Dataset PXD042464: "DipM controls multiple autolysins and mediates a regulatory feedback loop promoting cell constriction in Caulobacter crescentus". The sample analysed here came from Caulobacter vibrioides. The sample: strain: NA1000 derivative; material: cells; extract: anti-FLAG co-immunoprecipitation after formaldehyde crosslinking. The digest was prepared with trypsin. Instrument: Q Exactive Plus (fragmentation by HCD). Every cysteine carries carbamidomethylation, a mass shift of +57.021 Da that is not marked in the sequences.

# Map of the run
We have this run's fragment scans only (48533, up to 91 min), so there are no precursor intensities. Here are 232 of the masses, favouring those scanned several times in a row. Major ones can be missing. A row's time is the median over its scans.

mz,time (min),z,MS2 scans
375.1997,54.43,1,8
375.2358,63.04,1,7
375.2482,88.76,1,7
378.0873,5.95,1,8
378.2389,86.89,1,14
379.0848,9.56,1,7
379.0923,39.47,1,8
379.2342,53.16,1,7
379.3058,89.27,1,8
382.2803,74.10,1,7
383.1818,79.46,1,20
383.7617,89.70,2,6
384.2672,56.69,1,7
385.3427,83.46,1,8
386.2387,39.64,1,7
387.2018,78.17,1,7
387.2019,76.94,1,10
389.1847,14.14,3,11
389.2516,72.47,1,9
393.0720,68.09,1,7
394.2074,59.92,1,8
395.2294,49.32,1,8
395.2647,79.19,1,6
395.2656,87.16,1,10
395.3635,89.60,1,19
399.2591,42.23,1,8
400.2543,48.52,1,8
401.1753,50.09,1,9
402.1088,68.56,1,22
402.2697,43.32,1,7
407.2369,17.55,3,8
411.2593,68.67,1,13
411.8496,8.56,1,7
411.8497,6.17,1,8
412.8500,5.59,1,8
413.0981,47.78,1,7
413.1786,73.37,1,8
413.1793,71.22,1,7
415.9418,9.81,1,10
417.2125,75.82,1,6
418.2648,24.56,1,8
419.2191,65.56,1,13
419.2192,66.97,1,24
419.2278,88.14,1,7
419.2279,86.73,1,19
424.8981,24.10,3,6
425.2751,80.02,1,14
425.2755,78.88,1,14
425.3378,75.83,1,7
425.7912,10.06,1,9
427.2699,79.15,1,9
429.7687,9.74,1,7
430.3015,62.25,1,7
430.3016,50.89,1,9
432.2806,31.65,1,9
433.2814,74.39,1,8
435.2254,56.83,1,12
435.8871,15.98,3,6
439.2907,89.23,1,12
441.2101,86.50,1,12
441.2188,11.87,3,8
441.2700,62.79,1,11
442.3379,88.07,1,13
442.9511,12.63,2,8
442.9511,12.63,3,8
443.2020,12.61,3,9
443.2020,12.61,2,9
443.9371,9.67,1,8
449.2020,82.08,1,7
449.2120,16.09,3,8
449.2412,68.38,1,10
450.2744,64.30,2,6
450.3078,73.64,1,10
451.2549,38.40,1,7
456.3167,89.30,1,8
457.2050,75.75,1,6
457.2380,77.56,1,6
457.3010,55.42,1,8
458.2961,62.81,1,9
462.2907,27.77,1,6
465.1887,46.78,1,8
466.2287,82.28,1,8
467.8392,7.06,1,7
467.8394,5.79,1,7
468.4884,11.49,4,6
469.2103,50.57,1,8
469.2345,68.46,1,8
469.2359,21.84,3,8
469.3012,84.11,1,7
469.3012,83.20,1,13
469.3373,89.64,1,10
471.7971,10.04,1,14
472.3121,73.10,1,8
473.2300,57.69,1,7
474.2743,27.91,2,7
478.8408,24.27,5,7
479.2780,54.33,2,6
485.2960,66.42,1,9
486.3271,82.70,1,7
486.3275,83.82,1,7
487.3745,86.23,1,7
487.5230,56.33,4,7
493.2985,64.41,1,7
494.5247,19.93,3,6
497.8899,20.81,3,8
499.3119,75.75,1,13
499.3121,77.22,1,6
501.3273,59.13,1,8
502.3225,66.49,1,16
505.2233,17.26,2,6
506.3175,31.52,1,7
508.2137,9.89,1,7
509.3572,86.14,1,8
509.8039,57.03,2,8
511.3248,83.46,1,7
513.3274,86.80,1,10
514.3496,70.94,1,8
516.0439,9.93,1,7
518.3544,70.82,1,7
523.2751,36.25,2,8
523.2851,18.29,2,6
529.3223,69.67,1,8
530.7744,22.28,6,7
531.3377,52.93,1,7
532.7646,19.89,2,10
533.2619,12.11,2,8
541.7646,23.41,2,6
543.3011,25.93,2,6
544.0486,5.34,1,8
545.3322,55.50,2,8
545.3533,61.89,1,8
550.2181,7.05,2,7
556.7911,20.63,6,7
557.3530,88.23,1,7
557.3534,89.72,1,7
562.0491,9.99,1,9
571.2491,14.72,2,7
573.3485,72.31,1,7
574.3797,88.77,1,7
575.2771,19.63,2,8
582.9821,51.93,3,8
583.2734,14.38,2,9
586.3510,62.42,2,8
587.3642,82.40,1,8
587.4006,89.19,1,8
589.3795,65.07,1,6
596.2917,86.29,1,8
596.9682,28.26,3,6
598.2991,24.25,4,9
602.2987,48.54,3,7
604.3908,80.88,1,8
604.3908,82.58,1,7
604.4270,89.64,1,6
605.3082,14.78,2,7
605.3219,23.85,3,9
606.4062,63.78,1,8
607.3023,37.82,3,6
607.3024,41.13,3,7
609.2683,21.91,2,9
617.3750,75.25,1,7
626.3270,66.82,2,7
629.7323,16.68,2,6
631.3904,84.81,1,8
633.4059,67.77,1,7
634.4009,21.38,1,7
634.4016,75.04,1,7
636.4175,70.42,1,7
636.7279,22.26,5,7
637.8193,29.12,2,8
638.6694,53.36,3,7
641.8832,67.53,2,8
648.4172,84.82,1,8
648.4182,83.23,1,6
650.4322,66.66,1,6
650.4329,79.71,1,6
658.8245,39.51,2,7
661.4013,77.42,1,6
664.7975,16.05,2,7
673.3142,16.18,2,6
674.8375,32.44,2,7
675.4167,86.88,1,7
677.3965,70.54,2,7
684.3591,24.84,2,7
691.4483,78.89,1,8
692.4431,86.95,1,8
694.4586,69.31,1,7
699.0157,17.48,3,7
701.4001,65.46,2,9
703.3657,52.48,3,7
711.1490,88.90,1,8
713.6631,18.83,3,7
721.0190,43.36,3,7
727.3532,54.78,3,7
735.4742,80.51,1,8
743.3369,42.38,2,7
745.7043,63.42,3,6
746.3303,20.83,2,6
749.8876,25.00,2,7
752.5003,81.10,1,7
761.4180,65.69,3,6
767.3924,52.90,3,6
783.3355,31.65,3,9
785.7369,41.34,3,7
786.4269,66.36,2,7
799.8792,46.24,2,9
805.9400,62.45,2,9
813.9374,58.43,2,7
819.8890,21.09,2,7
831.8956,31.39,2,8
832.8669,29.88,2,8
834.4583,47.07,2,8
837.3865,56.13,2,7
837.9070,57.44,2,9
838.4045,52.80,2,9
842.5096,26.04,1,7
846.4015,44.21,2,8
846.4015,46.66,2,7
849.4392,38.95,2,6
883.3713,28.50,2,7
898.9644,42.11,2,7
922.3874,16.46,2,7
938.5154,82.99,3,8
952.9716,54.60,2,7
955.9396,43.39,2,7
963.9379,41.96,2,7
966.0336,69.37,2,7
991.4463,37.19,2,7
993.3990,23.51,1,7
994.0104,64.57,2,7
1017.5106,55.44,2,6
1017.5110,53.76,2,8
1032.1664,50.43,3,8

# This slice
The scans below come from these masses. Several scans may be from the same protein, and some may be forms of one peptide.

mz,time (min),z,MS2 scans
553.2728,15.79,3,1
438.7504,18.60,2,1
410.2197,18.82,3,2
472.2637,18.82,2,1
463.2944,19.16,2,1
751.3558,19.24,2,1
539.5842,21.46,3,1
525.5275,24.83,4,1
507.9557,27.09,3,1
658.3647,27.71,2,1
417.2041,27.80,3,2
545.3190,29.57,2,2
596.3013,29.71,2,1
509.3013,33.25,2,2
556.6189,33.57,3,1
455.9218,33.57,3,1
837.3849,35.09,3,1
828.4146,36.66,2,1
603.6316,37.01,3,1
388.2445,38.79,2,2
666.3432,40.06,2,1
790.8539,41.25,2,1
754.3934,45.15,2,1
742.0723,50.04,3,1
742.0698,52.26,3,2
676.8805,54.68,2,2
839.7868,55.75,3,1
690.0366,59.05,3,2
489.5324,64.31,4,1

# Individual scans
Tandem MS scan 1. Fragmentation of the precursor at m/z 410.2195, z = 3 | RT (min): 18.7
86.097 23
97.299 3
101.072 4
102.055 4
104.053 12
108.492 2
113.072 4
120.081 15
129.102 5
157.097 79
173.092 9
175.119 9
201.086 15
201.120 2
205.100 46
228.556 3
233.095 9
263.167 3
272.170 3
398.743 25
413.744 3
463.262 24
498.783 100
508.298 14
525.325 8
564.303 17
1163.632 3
Best match: TMAETGLPRPR (firm)
From: 2,5-dioxovalerate dehydrogenase (CCNA_02881, A0A0H3CBS0)
What each peak is: imm. L/I at 86.097, imm. E at 102.055, imm. M at 104.053, internal-AE-CO at 173.092, y1 at 175.119, internal-AE at 201.086, a2 at 205.100, b2 at 233.095, y4++ at 263.167, y2 at 272.170, y7++ at 398.743, y8++ at 463.262, y9++ at 498.783, y4-NH3 at 508.298, y4 at 525.325, y10++ at 564.303

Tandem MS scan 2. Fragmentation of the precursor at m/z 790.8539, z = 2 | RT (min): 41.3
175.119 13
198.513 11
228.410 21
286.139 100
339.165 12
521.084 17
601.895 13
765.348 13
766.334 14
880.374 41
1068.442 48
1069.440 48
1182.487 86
Best match: GDIINGMDFNEAER (good)
From: Phospho-2-dehydro-3-deoxyheptonate aldolase (CCNA_02385, A0A0H3CBY3)
What each peak is: y1 at 175.119, b3 at 286.139, y6 at 765.348, y7 at 880.374, y9 at 1068.442, y9 iso1 at 1069.440, y10 at 1182.487

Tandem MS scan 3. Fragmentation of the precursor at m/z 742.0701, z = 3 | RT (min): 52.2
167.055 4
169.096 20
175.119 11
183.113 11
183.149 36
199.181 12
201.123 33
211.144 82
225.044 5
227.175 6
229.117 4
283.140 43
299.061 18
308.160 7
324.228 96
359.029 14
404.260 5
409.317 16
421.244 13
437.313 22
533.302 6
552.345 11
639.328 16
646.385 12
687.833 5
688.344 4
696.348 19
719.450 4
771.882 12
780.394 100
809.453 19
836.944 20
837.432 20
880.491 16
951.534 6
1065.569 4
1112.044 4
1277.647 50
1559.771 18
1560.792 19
Best match: EVPLLIPANPDNAAYLETKR (firm)
From: Multifunctional fusion protein (ribA, A0A0H3C6U2)
What each peak is: internal-PA at 169.096, y1 at 175.119, internal-PL-CO at 183.149, internal-LL-CO at 199.181, a2 at 201.123, internal-PL at 211.144, internal-LL at 227.175, b2 at 229.117, internal-PAN at 283.140, b3-H2O at 308.160, internal-PLL at 324.228, y3 at 404.260, b4-H2O at 421.244, internal-PLLI at 437.313, y4 at 533.302, b5 at 552.345, y11++ at 639.328, y5 at 646.385, y12-NH3++ at 687.833, y12++ at 696.348, y14-NH3++ at 771.882, y14++ at 780.394, y6 at 809.453, y15++ at 836.944, y7 at 880.491, y8 at 951.534, y9 at 1065.569, y11 at 1277.647, y14 at 1559.771, b15-H2O at 1560.792

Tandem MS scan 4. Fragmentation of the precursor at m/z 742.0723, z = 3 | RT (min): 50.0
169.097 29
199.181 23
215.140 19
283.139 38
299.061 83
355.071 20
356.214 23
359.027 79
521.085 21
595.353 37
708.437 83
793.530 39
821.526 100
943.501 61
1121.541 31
Best match: REVPLLIPANPDNAAYLETK (tentative)
From: Multifunctional fusion protein (ribA, A0A0H3C6U2), if the peptide is right
What each peak is: internal-PAN at 283.139, b5 at 595.353, b6 at 708.437, a7 at 793.530, b7 at 821.526, y10 at 1121.541

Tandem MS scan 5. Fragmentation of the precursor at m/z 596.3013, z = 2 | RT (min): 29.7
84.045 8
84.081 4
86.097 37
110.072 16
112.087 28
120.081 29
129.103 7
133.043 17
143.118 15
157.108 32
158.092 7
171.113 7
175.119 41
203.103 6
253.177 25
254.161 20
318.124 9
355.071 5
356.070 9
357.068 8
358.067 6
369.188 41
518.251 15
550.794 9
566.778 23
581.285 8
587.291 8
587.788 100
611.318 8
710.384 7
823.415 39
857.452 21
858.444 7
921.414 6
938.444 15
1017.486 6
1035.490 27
Best match: RPDLEVFCR (firm)
From: Multifunctional fusion protein (ribA, A0A0H3C6U2)
What each peak is: imm. E-H2O at 84.045, imm. L/I at 86.097, imm. R-NH3 at 112.087, imm. F at 120.081, imm. C(cam) at 133.043, y1-H2O at 157.108, y1-NH3 at 158.092, y1 at 175.119, b2 at 254.161, y2-NH3 at 318.124, b3 at 369.188, y8++ at 518.251, y4 at 581.285, parent-H2O++ at 587.291, parent-NH3++ at 587.788, b5 at 611.318, b6 at 710.384, y6 at 823.415, b7 at 857.452, y7-NH3 at 921.414, y7 at 938.444, b8 at 1017.486, y8 at 1035.490

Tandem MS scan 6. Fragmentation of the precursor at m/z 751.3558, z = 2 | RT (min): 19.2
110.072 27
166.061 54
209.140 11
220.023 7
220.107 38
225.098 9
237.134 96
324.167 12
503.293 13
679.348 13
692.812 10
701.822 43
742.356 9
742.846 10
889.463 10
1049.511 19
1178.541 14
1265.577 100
Best match: VHSECLTGDALGSR (good)
From: Multifunctional fusion protein (ribA, A0A0H3C6U2)
What each peak is: imm. H at 110.072, a2 at 209.140, internal-HS at 225.098, b2 at 237.134, b3 at 324.167, y5 at 503.293, y13-H2O++ at 692.812, y13++ at 701.822, parent-H2O++ at 742.356, parent-NH3++ at 742.846, y10 at 1049.511, y11 at 1178.541, y12 at 1265.577

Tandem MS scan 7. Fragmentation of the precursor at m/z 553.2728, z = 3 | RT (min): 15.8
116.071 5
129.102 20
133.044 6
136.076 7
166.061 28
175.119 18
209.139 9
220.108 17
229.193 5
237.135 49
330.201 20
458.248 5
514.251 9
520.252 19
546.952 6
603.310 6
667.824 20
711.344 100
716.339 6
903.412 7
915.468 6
Best match: VHSECLTGDALGSRR (good)
From: Multifunctional fusion protein (ribA, A0A0H3C6U2)
What each peak is: imm. C(cam) at 133.044, y1 at 175.119, a2 at 209.139, b2 at 237.135, y6++ at 330.201, y4-NH3 at 458.248, y14+++ at 520.252, y11++ at 603.310, y12++ at 667.824, y13++ at 711.344, y9-NH3 at 915.468

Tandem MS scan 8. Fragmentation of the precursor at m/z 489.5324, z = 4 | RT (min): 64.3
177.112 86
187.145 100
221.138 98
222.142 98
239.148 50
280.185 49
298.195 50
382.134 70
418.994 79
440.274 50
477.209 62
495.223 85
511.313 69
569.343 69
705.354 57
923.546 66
Best match: EHDLPLLTIAELVAHRK (good)
From: Multifunctional fusion protein (ribA, A0A0H3C6U2)
What each peak is: b3 at 382.134, y3 at 440.274, b4-H2O at 477.209, b4 at 495.223, y4 at 511.313, y10++ at 569.343, b6 at 705.354, y8 at 923.546

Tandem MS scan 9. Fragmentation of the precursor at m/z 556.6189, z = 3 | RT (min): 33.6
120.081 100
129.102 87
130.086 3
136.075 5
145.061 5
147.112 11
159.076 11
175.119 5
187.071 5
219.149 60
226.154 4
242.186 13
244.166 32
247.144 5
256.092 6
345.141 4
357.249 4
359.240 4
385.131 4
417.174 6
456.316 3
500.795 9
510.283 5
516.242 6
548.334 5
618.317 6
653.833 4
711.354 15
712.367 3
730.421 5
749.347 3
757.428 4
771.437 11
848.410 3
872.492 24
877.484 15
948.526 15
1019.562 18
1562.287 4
Best match: FVDASEAAFNKELAR (firm)
From: Beta-lactamase, type II (CCNA_02223, A0A0H3C8I8)
What each peak is: imm. F at 120.081, internal-AS at 159.076, y1 at 175.119, internal-DA at 187.071, a2 at 219.149, b2 at 247.144, y3 at 359.240, y9++ at 510.283, y11++ at 618.317, y13++ at 711.354, y6 at 730.421, y7 at 877.484, y8 at 948.526, y9 at 1019.562
Likely also present: LKTWEVLPK (2+), giving y1 at 147.112, b2 at 242.186, y2 at 244.166, y3 at 357.249, y4 at 456.316, b6 at 757.428, y6 at 771.437, y7 at 872.492

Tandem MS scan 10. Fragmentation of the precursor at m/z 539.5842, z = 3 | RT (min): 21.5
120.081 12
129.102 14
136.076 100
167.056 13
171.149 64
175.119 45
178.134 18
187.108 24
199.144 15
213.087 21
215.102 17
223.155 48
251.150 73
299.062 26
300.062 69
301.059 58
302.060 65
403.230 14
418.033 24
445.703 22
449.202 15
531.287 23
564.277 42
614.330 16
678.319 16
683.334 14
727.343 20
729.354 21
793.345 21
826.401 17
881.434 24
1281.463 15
Best match: HLPTDYPDM(ox)GAVER (firm)
From: Phospho-2-dehydro-3-deoxyheptonate aldolase (CCNA_02385, A0A0H3CBY3)
What each peak is: imm. Y at 136.076, y1 at 175.119, internal-PD at 213.087, a2 at 223.155, b2 at 251.150, y3 at 403.230, y8++ at 445.703, y5 at 531.287, b5 at 564.277, y6-CH4SO at 614.330, y6 at 678.319, b6 at 727.343, y7-CH4SO at 729.354, y7 at 793.345, y8-CH4SO at 826.401

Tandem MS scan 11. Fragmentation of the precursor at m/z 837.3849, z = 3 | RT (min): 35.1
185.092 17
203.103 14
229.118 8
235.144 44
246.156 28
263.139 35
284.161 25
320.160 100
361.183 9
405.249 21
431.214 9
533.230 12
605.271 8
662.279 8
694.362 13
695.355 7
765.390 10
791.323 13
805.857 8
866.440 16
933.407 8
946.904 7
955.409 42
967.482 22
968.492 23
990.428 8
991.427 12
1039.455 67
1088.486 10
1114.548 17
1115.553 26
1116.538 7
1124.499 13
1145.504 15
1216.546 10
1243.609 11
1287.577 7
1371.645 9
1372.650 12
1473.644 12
Best match: VYGLPAPSDHGEAAGPSLEEGDDAR (firm)
From: Hydroxyacylglutathione hydrolase (CCNA_00971, A0A0H3C530)
What each peak is: internal-PS at 185.092, a2 at 235.144, y2 at 246.156, b2 at 263.139, b3 at 320.160, y3 at 361.183, y5 at 533.230, internal-PAPSDH at 605.271, y6 at 662.279, y7 at 791.323, y16++ at 805.857, y19-NH3++ at 946.904, y19++ at 955.409, y9 at 991.427, y21++ at 1039.455, y10 at 1088.486, y23++ at 1124.499, y11 at 1145.504, y12 at 1216.546, y13 at 1287.577, y15 at 1473.644
Likely also present: TTVEQFTTASNQAFK (2+), giving b2 at 203.103, b4 at 431.214, y7 at 765.390, y8 at 866.440, y9 at 967.482, y10 at 1114.548, y12 at 1371.645

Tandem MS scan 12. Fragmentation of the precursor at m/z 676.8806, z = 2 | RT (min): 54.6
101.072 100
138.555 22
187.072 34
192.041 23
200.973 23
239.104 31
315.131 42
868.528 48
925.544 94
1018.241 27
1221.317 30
Best match: DAQLGPLLIAADR (good)
From: Pentapeptide repeat protein (CCNA_02343, A0A0H3C8U2)
What each peak is: imm. Q at 101.072, b2 at 187.072, b3 at 315.131, y8 at 868.528, y9 at 925.544

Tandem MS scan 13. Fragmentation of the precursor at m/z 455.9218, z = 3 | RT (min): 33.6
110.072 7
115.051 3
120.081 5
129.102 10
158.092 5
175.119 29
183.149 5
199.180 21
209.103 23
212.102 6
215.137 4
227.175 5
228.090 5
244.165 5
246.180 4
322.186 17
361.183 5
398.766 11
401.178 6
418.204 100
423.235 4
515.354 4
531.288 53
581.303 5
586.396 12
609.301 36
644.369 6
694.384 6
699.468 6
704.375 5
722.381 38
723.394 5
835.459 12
Best match: AHLTGELLIGGER (firm)
From: 2,5-dioxovalerate dehydrogenase (CCNA_02881, A0A0H3CBS0)
What each peak is: imm. H at 110.072, internal-GG at 115.051, y1-NH3 at 158.092, y1 at 175.119, internal-LL-CO at 199.180, b2 at 209.103, internal-LT at 215.137, internal-LL at 227.175, b3 at 322.186, y3 at 361.183, y4-NH3 at 401.178, y4 at 418.204, b4 at 423.235, y5 at 531.288, a6 at 581.303, b6 at 609.301, y6 at 644.369, a7 at 694.384, b7-H2O at 704.375, b7 at 722.381, b8 at 835.459

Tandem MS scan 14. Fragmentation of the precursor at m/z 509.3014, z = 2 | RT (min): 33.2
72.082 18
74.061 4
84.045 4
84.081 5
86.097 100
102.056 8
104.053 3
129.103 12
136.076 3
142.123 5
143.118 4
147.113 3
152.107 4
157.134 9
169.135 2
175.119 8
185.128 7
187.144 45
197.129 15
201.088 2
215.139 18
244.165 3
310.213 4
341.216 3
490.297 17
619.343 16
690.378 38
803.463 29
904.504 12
Best match: LTLAETTLR (firm)
From: Arginine--tRNA ligase (argS, B8H4W0)
What each peak is: imm. T at 74.061, imm. E-H2O at 84.045, imm. L/I at 86.097, imm. E at 102.056, internal-LA-CO at 157.134, y1 at 175.119, internal-LA at 185.128, a2 at 187.144, b2-H2O at 197.129, internal-AE at 201.088, b2 at 215.139, b3-H2O at 310.213, y4 at 490.297, y5 at 619.343, y6 at 690.378, y7 at 803.463, y8 at 904.504

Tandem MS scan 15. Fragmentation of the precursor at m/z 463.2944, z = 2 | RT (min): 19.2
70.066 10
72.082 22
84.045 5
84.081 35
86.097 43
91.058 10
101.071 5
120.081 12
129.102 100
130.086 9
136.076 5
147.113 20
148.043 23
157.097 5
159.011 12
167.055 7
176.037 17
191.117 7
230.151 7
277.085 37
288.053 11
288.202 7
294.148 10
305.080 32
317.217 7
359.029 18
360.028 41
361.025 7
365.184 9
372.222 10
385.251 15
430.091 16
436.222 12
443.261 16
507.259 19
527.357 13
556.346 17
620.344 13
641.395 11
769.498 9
Best match: GVKNPIGLK (firm)
From: Phospho-2-dehydro-3-deoxyheptonate aldolase (CCNA_02385, A0A0H3CBY3)
What each peak is: imm. P at 70.066, imm. V at 72.082, imm. K-NH3 at 84.081, imm. L/I at 86.097, a2 at 129.102, y1-NH3 at 130.086, y1 at 147.113, b2 at 157.097, b4-H2O++ at 191.117, y3 at 317.217, y7++ at 385.251, y5 at 527.357, y6 at 641.395, y7 at 769.498

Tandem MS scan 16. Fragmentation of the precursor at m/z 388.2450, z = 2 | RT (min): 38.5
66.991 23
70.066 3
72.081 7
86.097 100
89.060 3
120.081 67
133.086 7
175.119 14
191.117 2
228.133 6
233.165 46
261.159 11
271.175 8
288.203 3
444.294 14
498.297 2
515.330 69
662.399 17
Best match: LFAGVLR (firm)
From: 2,5-dioxovalerate dehydrogenase (CCNA_02881, A0A0H3CBS0)
What each peak is: imm. V at 72.081, imm. L/I at 86.097, imm. F at 120.081, y1 at 175.119, internal-AGV at 228.133, a2 at 233.165, b2 at 261.159, y2-NH3 at 271.175, y2 at 288.203, y4 at 444.294, y5 at 515.330, y6 at 662.399

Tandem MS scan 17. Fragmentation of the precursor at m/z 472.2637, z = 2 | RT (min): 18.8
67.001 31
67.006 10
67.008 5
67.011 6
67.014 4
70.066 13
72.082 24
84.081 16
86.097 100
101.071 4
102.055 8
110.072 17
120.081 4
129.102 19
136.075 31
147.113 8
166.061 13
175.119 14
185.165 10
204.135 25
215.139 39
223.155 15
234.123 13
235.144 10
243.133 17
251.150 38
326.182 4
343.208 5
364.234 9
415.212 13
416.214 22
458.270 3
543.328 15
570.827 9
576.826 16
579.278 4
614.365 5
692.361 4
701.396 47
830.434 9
Best match: LESASLPAR (firm)
From: GTP pyrophosphokinase rsh (spoT, A0A0H3C9W6)
What each peak is: imm. P at 70.066, imm. L/I at 86.097, imm. E at 102.055, y1 at 175.119, a2 at 215.139, b2 at 243.133, y3-NH3 at 326.182, y3 at 343.208, y5 at 543.328, y6 at 614.365, y7 at 701.396, y8 at 830.434

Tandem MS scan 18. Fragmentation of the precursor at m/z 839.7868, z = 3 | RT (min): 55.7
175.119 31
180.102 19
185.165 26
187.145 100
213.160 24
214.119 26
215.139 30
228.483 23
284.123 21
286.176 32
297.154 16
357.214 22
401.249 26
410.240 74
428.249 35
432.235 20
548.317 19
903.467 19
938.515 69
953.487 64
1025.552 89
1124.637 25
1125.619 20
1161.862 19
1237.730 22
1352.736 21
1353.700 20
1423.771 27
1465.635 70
Best match: TIAAAIAPDAQAADLVSPGHVFP(ox)LR (fair)
From: Multifunctional fusion protein (ribA, A0A0H3C6U2), if the peptide is right
What each peak is: y1 at 175.119, internal-LV-CO at 185.165, a2 at 187.145, internal-LV at 213.160, internal-AAA at 214.119, b2 at 215.139, internal-APD at 284.123, b3 at 286.176, b4 at 357.214, y3 at 401.249, b5-H2O at 410.240, b5 at 428.249, y4 at 548.317, y8 at 938.515, y18++ at 953.487, y9 at 1025.552, y10 at 1124.637, y12 at 1352.736, y13 at 1423.771

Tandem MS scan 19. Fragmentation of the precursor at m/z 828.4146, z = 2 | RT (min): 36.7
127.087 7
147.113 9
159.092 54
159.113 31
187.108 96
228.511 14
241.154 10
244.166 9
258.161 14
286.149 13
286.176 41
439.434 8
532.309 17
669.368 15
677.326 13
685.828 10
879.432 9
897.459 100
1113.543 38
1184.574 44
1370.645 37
Best match: SVVWATDPMHGNTLK (firm)
From: Phospho-2-dehydro-3-deoxyheptonate aldolase (CCNA_02385, A0A0H3CBY3)
What each peak is: y1 at 147.113, imm. W at 159.092, a2 at 159.113, b2 at 187.108, b3 at 286.176, y5 at 532.309, y6 at 669.368, y12++ at 685.828, y8 at 897.459, y10 at 1113.543, y11 at 1184.574, y12 at 1370.645

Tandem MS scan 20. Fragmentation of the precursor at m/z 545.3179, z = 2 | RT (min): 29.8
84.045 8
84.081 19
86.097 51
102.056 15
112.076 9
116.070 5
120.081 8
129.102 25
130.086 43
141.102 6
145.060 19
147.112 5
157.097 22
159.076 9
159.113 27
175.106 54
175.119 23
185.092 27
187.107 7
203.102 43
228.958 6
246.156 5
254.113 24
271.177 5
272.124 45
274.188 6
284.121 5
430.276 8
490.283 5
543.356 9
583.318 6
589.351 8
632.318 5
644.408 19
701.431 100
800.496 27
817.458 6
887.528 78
Best match: TTSVGTLAIAR (firm)
From: 2,5-dioxovalerate dehydrogenase (CCNA_02881, A0A0H3CBS0)
What each peak is: imm. L/I at 86.097, internal-VG-CO at 129.102, internal-VG at 157.097, internal-GT at 159.076, internal-SV-CO at 159.113, a2 at 175.106, y1 at 175.119, b2-H2O at 185.092, internal-SV at 187.107, b2 at 203.102, y2 at 246.156, b3-H2O at 272.124, y4 at 430.276, y5 at 543.356, y6 at 644.408, y7 at 701.431, y8 at 800.496, y9 at 887.528

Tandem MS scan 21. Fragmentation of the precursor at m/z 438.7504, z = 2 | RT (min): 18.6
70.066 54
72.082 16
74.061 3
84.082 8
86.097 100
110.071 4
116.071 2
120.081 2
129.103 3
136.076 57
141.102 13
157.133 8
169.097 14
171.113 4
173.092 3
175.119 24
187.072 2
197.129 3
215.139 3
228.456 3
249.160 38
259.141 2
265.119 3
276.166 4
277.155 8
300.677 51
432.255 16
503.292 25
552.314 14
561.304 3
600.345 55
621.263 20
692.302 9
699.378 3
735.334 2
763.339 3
Best match: IYPAASVR (good)
From: Arginine--tRNA ligase (argS, B8H4W0)
What each peak is: imm. P at 70.066, imm. V at 72.082, imm. L/I at 86.097, imm. Y at 136.076, internal-PA-CO at 141.102, internal-PA at 169.097, y1 at 175.119, a2 at 249.160, b2-H2O at 259.141, b2 at 277.155, y6++ at 300.677, y4 at 432.255, y5 at 503.292, y6 at 600.345

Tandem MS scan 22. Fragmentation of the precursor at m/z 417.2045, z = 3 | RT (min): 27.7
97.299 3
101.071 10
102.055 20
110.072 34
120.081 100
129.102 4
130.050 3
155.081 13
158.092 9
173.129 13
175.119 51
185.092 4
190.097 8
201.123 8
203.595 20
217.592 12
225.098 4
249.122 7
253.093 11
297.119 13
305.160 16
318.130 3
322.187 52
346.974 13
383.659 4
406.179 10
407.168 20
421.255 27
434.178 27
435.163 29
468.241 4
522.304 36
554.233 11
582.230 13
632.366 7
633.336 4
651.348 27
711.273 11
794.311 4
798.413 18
Best match: QADHFETVFR (firm)
From: Arginine--tRNA ligase (argS, B8H4W0)
What each peak is: a1 at 101.071, imm. E at 102.055, imm. H at 110.072, imm. F at 120.081, y1-NH3 at 158.092, internal-TV-CO at 173.129, y1 at 175.119, internal-TV at 201.123, b4-H2O++ at 217.592, internal-DH-CO at 225.098, internal-DH at 253.093, b3-H2O at 297.119, y2-NH3 at 305.160, y2 at 322.187, b7-H2O++ at 406.179, y3 at 421.255, b4-H2O at 434.178, b4-NH3 at 435.163, y7++ at 468.241, y4 at 522.304, b5-NH3 at 582.230, y5-H2O at 633.336, y5 at 651.348, b6-NH3 at 711.273, y6 at 798.413

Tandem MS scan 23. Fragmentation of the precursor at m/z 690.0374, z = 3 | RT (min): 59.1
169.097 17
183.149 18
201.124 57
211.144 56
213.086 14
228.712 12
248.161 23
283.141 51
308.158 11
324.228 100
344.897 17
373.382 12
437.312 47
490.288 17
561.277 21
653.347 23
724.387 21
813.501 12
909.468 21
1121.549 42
Against scan 3, this peptide measures about 156.10 Da lighter. Moved by the same mass: that scan's y3 to 248.161 (y2 here), y5 to 490.288 (y4 here), y6 to 653.347 (y5 here), y7 to 724.387 (y6 here), y9 to 909.468 (y8 here).
Best match: EVPLLIPANPDNAAYLETK (good)
From: Multifunctional fusion protein (ribA, A0A0H3C6U2)
What each peak is: a2 at 201.124, y2 at 248.161, internal-PAN at 283.141, b3-H2O at 308.158, internal-PLL at 324.228, internal-PLLI at 437.312, y4 at 490.288, y10++ at 561.277, y5 at 653.347, y6 at 724.387, y8 at 909.468, y10 at 1121.549

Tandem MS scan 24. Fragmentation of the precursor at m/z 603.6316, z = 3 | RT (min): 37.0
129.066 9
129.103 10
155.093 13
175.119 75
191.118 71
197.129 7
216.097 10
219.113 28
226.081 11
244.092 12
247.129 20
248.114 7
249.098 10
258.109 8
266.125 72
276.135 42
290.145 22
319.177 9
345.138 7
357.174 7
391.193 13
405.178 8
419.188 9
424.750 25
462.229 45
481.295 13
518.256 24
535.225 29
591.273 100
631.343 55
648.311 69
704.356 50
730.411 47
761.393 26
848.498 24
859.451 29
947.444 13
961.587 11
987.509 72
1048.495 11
Best match: HQPGDILTNEIEASER (firm)
From: GntR-family transcriptional regulator (CCNA_01487, A0A0H3C875)
What each peak is: y1 at 175.119, internal-TN at 216.097, internal-NE-H2O at 226.081, internal-NE at 244.092, b2-H2O at 248.114, b2-NH3 at 249.098, b2 at 266.125, internal-TNE at 345.138, internal-NEI at 357.174, y3 at 391.193, y4 at 462.229, b5 at 535.225, y5 at 591.273, b6 at 648.311, y6 at 704.356, b7 at 761.393, y8 at 947.444, y9 at 1048.495
Likely also present: AFGAEVIVEDR (2+), giving b2 at 219.113, b3 at 276.135, y2 at 290.145, y3 at 419.188, y4 at 518.256, y5 at 631.343, y6 at 730.411, y7 at 859.451, y9 at 987.509

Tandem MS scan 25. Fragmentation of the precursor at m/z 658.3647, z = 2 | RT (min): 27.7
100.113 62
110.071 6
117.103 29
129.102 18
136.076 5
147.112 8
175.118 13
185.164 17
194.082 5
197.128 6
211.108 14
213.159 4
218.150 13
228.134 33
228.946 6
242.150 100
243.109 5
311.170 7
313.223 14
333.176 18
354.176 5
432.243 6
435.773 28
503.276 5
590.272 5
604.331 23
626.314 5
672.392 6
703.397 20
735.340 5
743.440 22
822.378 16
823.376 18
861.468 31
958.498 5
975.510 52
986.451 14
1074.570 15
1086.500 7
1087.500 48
Best match: QIVKAGSPTTGEK (good)
From: Ribonuclease, CafA family (CCNA_02426, A0A0H3C9R2)
What each peak is: y1-H2O at 129.102, y1 at 147.112, b2 at 242.150, a3 at 313.223, y3 at 333.176, y10 at 975.510, y11 at 1074.570

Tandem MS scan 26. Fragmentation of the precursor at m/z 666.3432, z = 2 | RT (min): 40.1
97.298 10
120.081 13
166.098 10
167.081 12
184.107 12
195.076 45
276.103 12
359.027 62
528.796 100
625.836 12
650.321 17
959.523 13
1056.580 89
Best match: QM(ox)PPLVFAGEAR (good)
From: Phospho-2-dehydro-3-deoxyheptonate aldolase (CCNA_02385, A0A0H3CBY3)
What each peak is: imm. F at 120.081, b2 at 276.103, y10++ at 528.796, y6 at 650.321, y9 at 959.523, y10 at 1056.580

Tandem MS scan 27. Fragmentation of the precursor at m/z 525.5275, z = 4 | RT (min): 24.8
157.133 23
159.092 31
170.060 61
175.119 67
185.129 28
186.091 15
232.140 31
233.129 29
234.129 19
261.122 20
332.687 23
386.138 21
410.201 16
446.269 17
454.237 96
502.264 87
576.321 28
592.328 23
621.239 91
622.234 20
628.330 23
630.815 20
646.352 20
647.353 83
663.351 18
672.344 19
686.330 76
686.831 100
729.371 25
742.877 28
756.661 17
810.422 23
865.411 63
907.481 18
Best match: AREIASDDRTGAQLLETPR (good)
From: Arginine--tRNA ligase (argS, B8H4W0)
What each peak is: y1 at 175.119, y4 at 502.264, b6 at 628.330, b13++ at 686.330, b13++ iso1 at 686.831, b14++ at 742.877

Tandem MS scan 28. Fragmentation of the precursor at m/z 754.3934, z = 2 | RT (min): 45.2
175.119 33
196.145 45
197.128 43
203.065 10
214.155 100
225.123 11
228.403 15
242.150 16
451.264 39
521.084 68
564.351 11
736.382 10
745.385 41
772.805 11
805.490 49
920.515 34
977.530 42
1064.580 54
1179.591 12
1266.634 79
Best match: QISDSGN(deam)GALIYLR (firm)
From: Multifunctional fusion protein (ribA, A0A0H3C6U2)
What each peak is: y1 at 175.119, internal-SD at 203.065, a2 at 214.155, b2-NH3 at 225.123, b2 at 242.150, y3 at 451.264, y4 at 564.351, parent-H2O++ at 745.385, y7 at 805.490, y8 at 920.515, y9 at 977.530, y10 at 1064.580, y11 at 1179.591, y12 at 1266.634

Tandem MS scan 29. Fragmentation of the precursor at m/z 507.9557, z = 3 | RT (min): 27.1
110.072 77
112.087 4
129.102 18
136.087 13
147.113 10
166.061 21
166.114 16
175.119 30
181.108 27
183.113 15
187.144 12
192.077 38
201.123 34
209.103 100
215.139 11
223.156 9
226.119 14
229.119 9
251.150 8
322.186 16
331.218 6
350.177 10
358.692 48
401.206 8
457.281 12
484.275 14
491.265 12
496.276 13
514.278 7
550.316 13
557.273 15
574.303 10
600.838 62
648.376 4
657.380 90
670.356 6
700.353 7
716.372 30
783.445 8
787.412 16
Compared with scan 13, the neutral mass is about 156.10 Da heavier. The peaks in common include that scan's b2, b3 and y1. Shifted by that mass: that scan's y4 to 574.303 (y5 here).
Best match: AHLTGELLIGGERR (firm)
From: 2,5-dioxovalerate dehydrogenase (CCNA_02881, A0A0H3CBS0)
What each peak is: imm. H at 110.072, imm. R-NH3 at 112.087, y2++ at 166.114, y1 at 175.119, a2 at 181.108, internal-LT-CO at 187.144, b2 at 209.103, internal-LT at 215.139, internal-HL-CO at 223.156, internal-HL at 251.150, b3 at 322.186, y2 at 331.218, internal-LTGE at 401.206, y8++ at 457.281, y13+++ at 484.275, y10++ at 550.316, y5-NH3 at 557.273, y5 at 574.303, y11++ at 600.838, y12-H2O++ at 648.376, y12++ at 657.380, y6-NH3 at 670.356, y7-NH3 at 783.445

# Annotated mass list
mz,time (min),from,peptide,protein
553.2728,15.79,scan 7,VHSECLTGDALGSRR,ribA
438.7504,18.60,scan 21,IYPAASVR,argS
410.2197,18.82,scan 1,TMAETGLPRPR,"2,5-dioxovalerate dehydrogenase (A0A0H3CBS0)"
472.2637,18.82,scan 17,LESASLPAR,spoT
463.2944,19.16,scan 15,GVKNPIGLK,Phospho-2-dehydro-3-deoxyheptonate aldolase (A0A0H3CBY3)
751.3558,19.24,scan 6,VHSECLTGDALGSR,ribA
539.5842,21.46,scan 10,HLPTDYPDM(ox)GAVER,Phospho-2-dehydro-3-deoxyheptonate aldolase (A0A0H3CBY3)
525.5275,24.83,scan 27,AREIASDDRTGAQLLETPR,argS
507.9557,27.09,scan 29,AHLTGELLIGGERR,"2,5-dioxovalerate dehydrogenase (A0A0H3CBS0)"
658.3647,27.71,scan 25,QIVKAGSPTTGEK,"Ribonuclease, CafA family (A0A0H3C9R2)"
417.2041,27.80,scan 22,QADHFETVFR,argS
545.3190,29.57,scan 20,TTSVGTLAIAR,"2,5-dioxovalerate dehydrogenase (A0A0H3CBS0)"
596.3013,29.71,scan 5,RPDLEVFCR,ribA
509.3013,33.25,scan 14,LTLAETTLR,argS
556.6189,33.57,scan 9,FVDASEAAFNKELAR,"Beta-lactamase, type II (A0A0H3C8I8)"
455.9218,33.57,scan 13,AHLTGELLIGGER,"2,5-dioxovalerate dehydrogenase (A0A0H3CBS0)"
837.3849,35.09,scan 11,VYGLPAPSDHGEAAGPSLEEGDDAR,Hydroxyacylglutathione hydrolase (A0A0H3C530)
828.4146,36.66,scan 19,SVVWATDPMHGNTLK,Phospho-2-dehydro-3-deoxyheptonate aldolase (A0A0H3CBY3)
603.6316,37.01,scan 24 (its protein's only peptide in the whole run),HQPGDILTNEIEASER,GntR-family transcriptional regulator (A0A0H3C875) (rests on one peptide)
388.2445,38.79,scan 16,LFAGVLR,"2,5-dioxovalerate dehydrogenase (A0A0H3CBS0)"
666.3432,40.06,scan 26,QM(ox)PPLVFAGEAR,Phospho-2-dehydro-3-deoxyheptonate aldolase (A0A0H3CBY3)
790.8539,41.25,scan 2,GDIINGMDFNEAER,Phospho-2-dehydro-3-deoxyheptonate aldolase (A0A0H3CBY3)
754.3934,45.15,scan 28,QISDSGN(deam)GALIYLR,ribA
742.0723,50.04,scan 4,REVPLLIPANPDNAAYLETK (uncertain),"ribA, if the peptide is right"
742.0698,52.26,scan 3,EVPLLIPANPDNAAYLETKR,ribA
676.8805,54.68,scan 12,DAQLGPLLIAADR,Pentapeptide repeat protein (A0A0H3C8U2)
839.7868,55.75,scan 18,TIAAAIAPDAQAADLVSPGHVFP(ox)LR (uncertain),"ribA, if the peptide is right"
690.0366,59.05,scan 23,EVPLLIPANPDNAAYLETK,ribA
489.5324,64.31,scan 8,EHDLPLLTIAELVAHRK,ribA

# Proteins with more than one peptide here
- Scans 1, 13, 16, 20 and 29: 5 peptides of 2,5-dioxovalerate dehydrogenase (CCNA_02881, A0A0H3CBS0). These scans cover residues 2-15, 89-99, 113-119 and 480-490 of its 528 residues.
- Scans 2, 10, 15, 19 and 26: 5 peptides of Phospho-2-dehydro-3-deoxyheptonate aldolase (CCNA_02385, A0A0H3CBY3). These scans cover residues 17-30, 37-48, 135-148, 284-292 and 346-360 of its 459 residues.
- Scans 3, 5, 6, 7, 8, 23 and 28: 7 peptides of Multifunctional fusion protein (ribA, A0A0H3C6U2). These scans cover residues 173-198, 251-265, 278-291 and 370-389 of its 400 residues. Scans 4 and 18 may belong here too.
- Scans 14, 21, 22 and 27: 4 peptides of Arginine--tRNA ligase (argS, B8H4W0). These scans cover residues 96-114, 219-226, 365-374 and 575-583 of its 600 residues.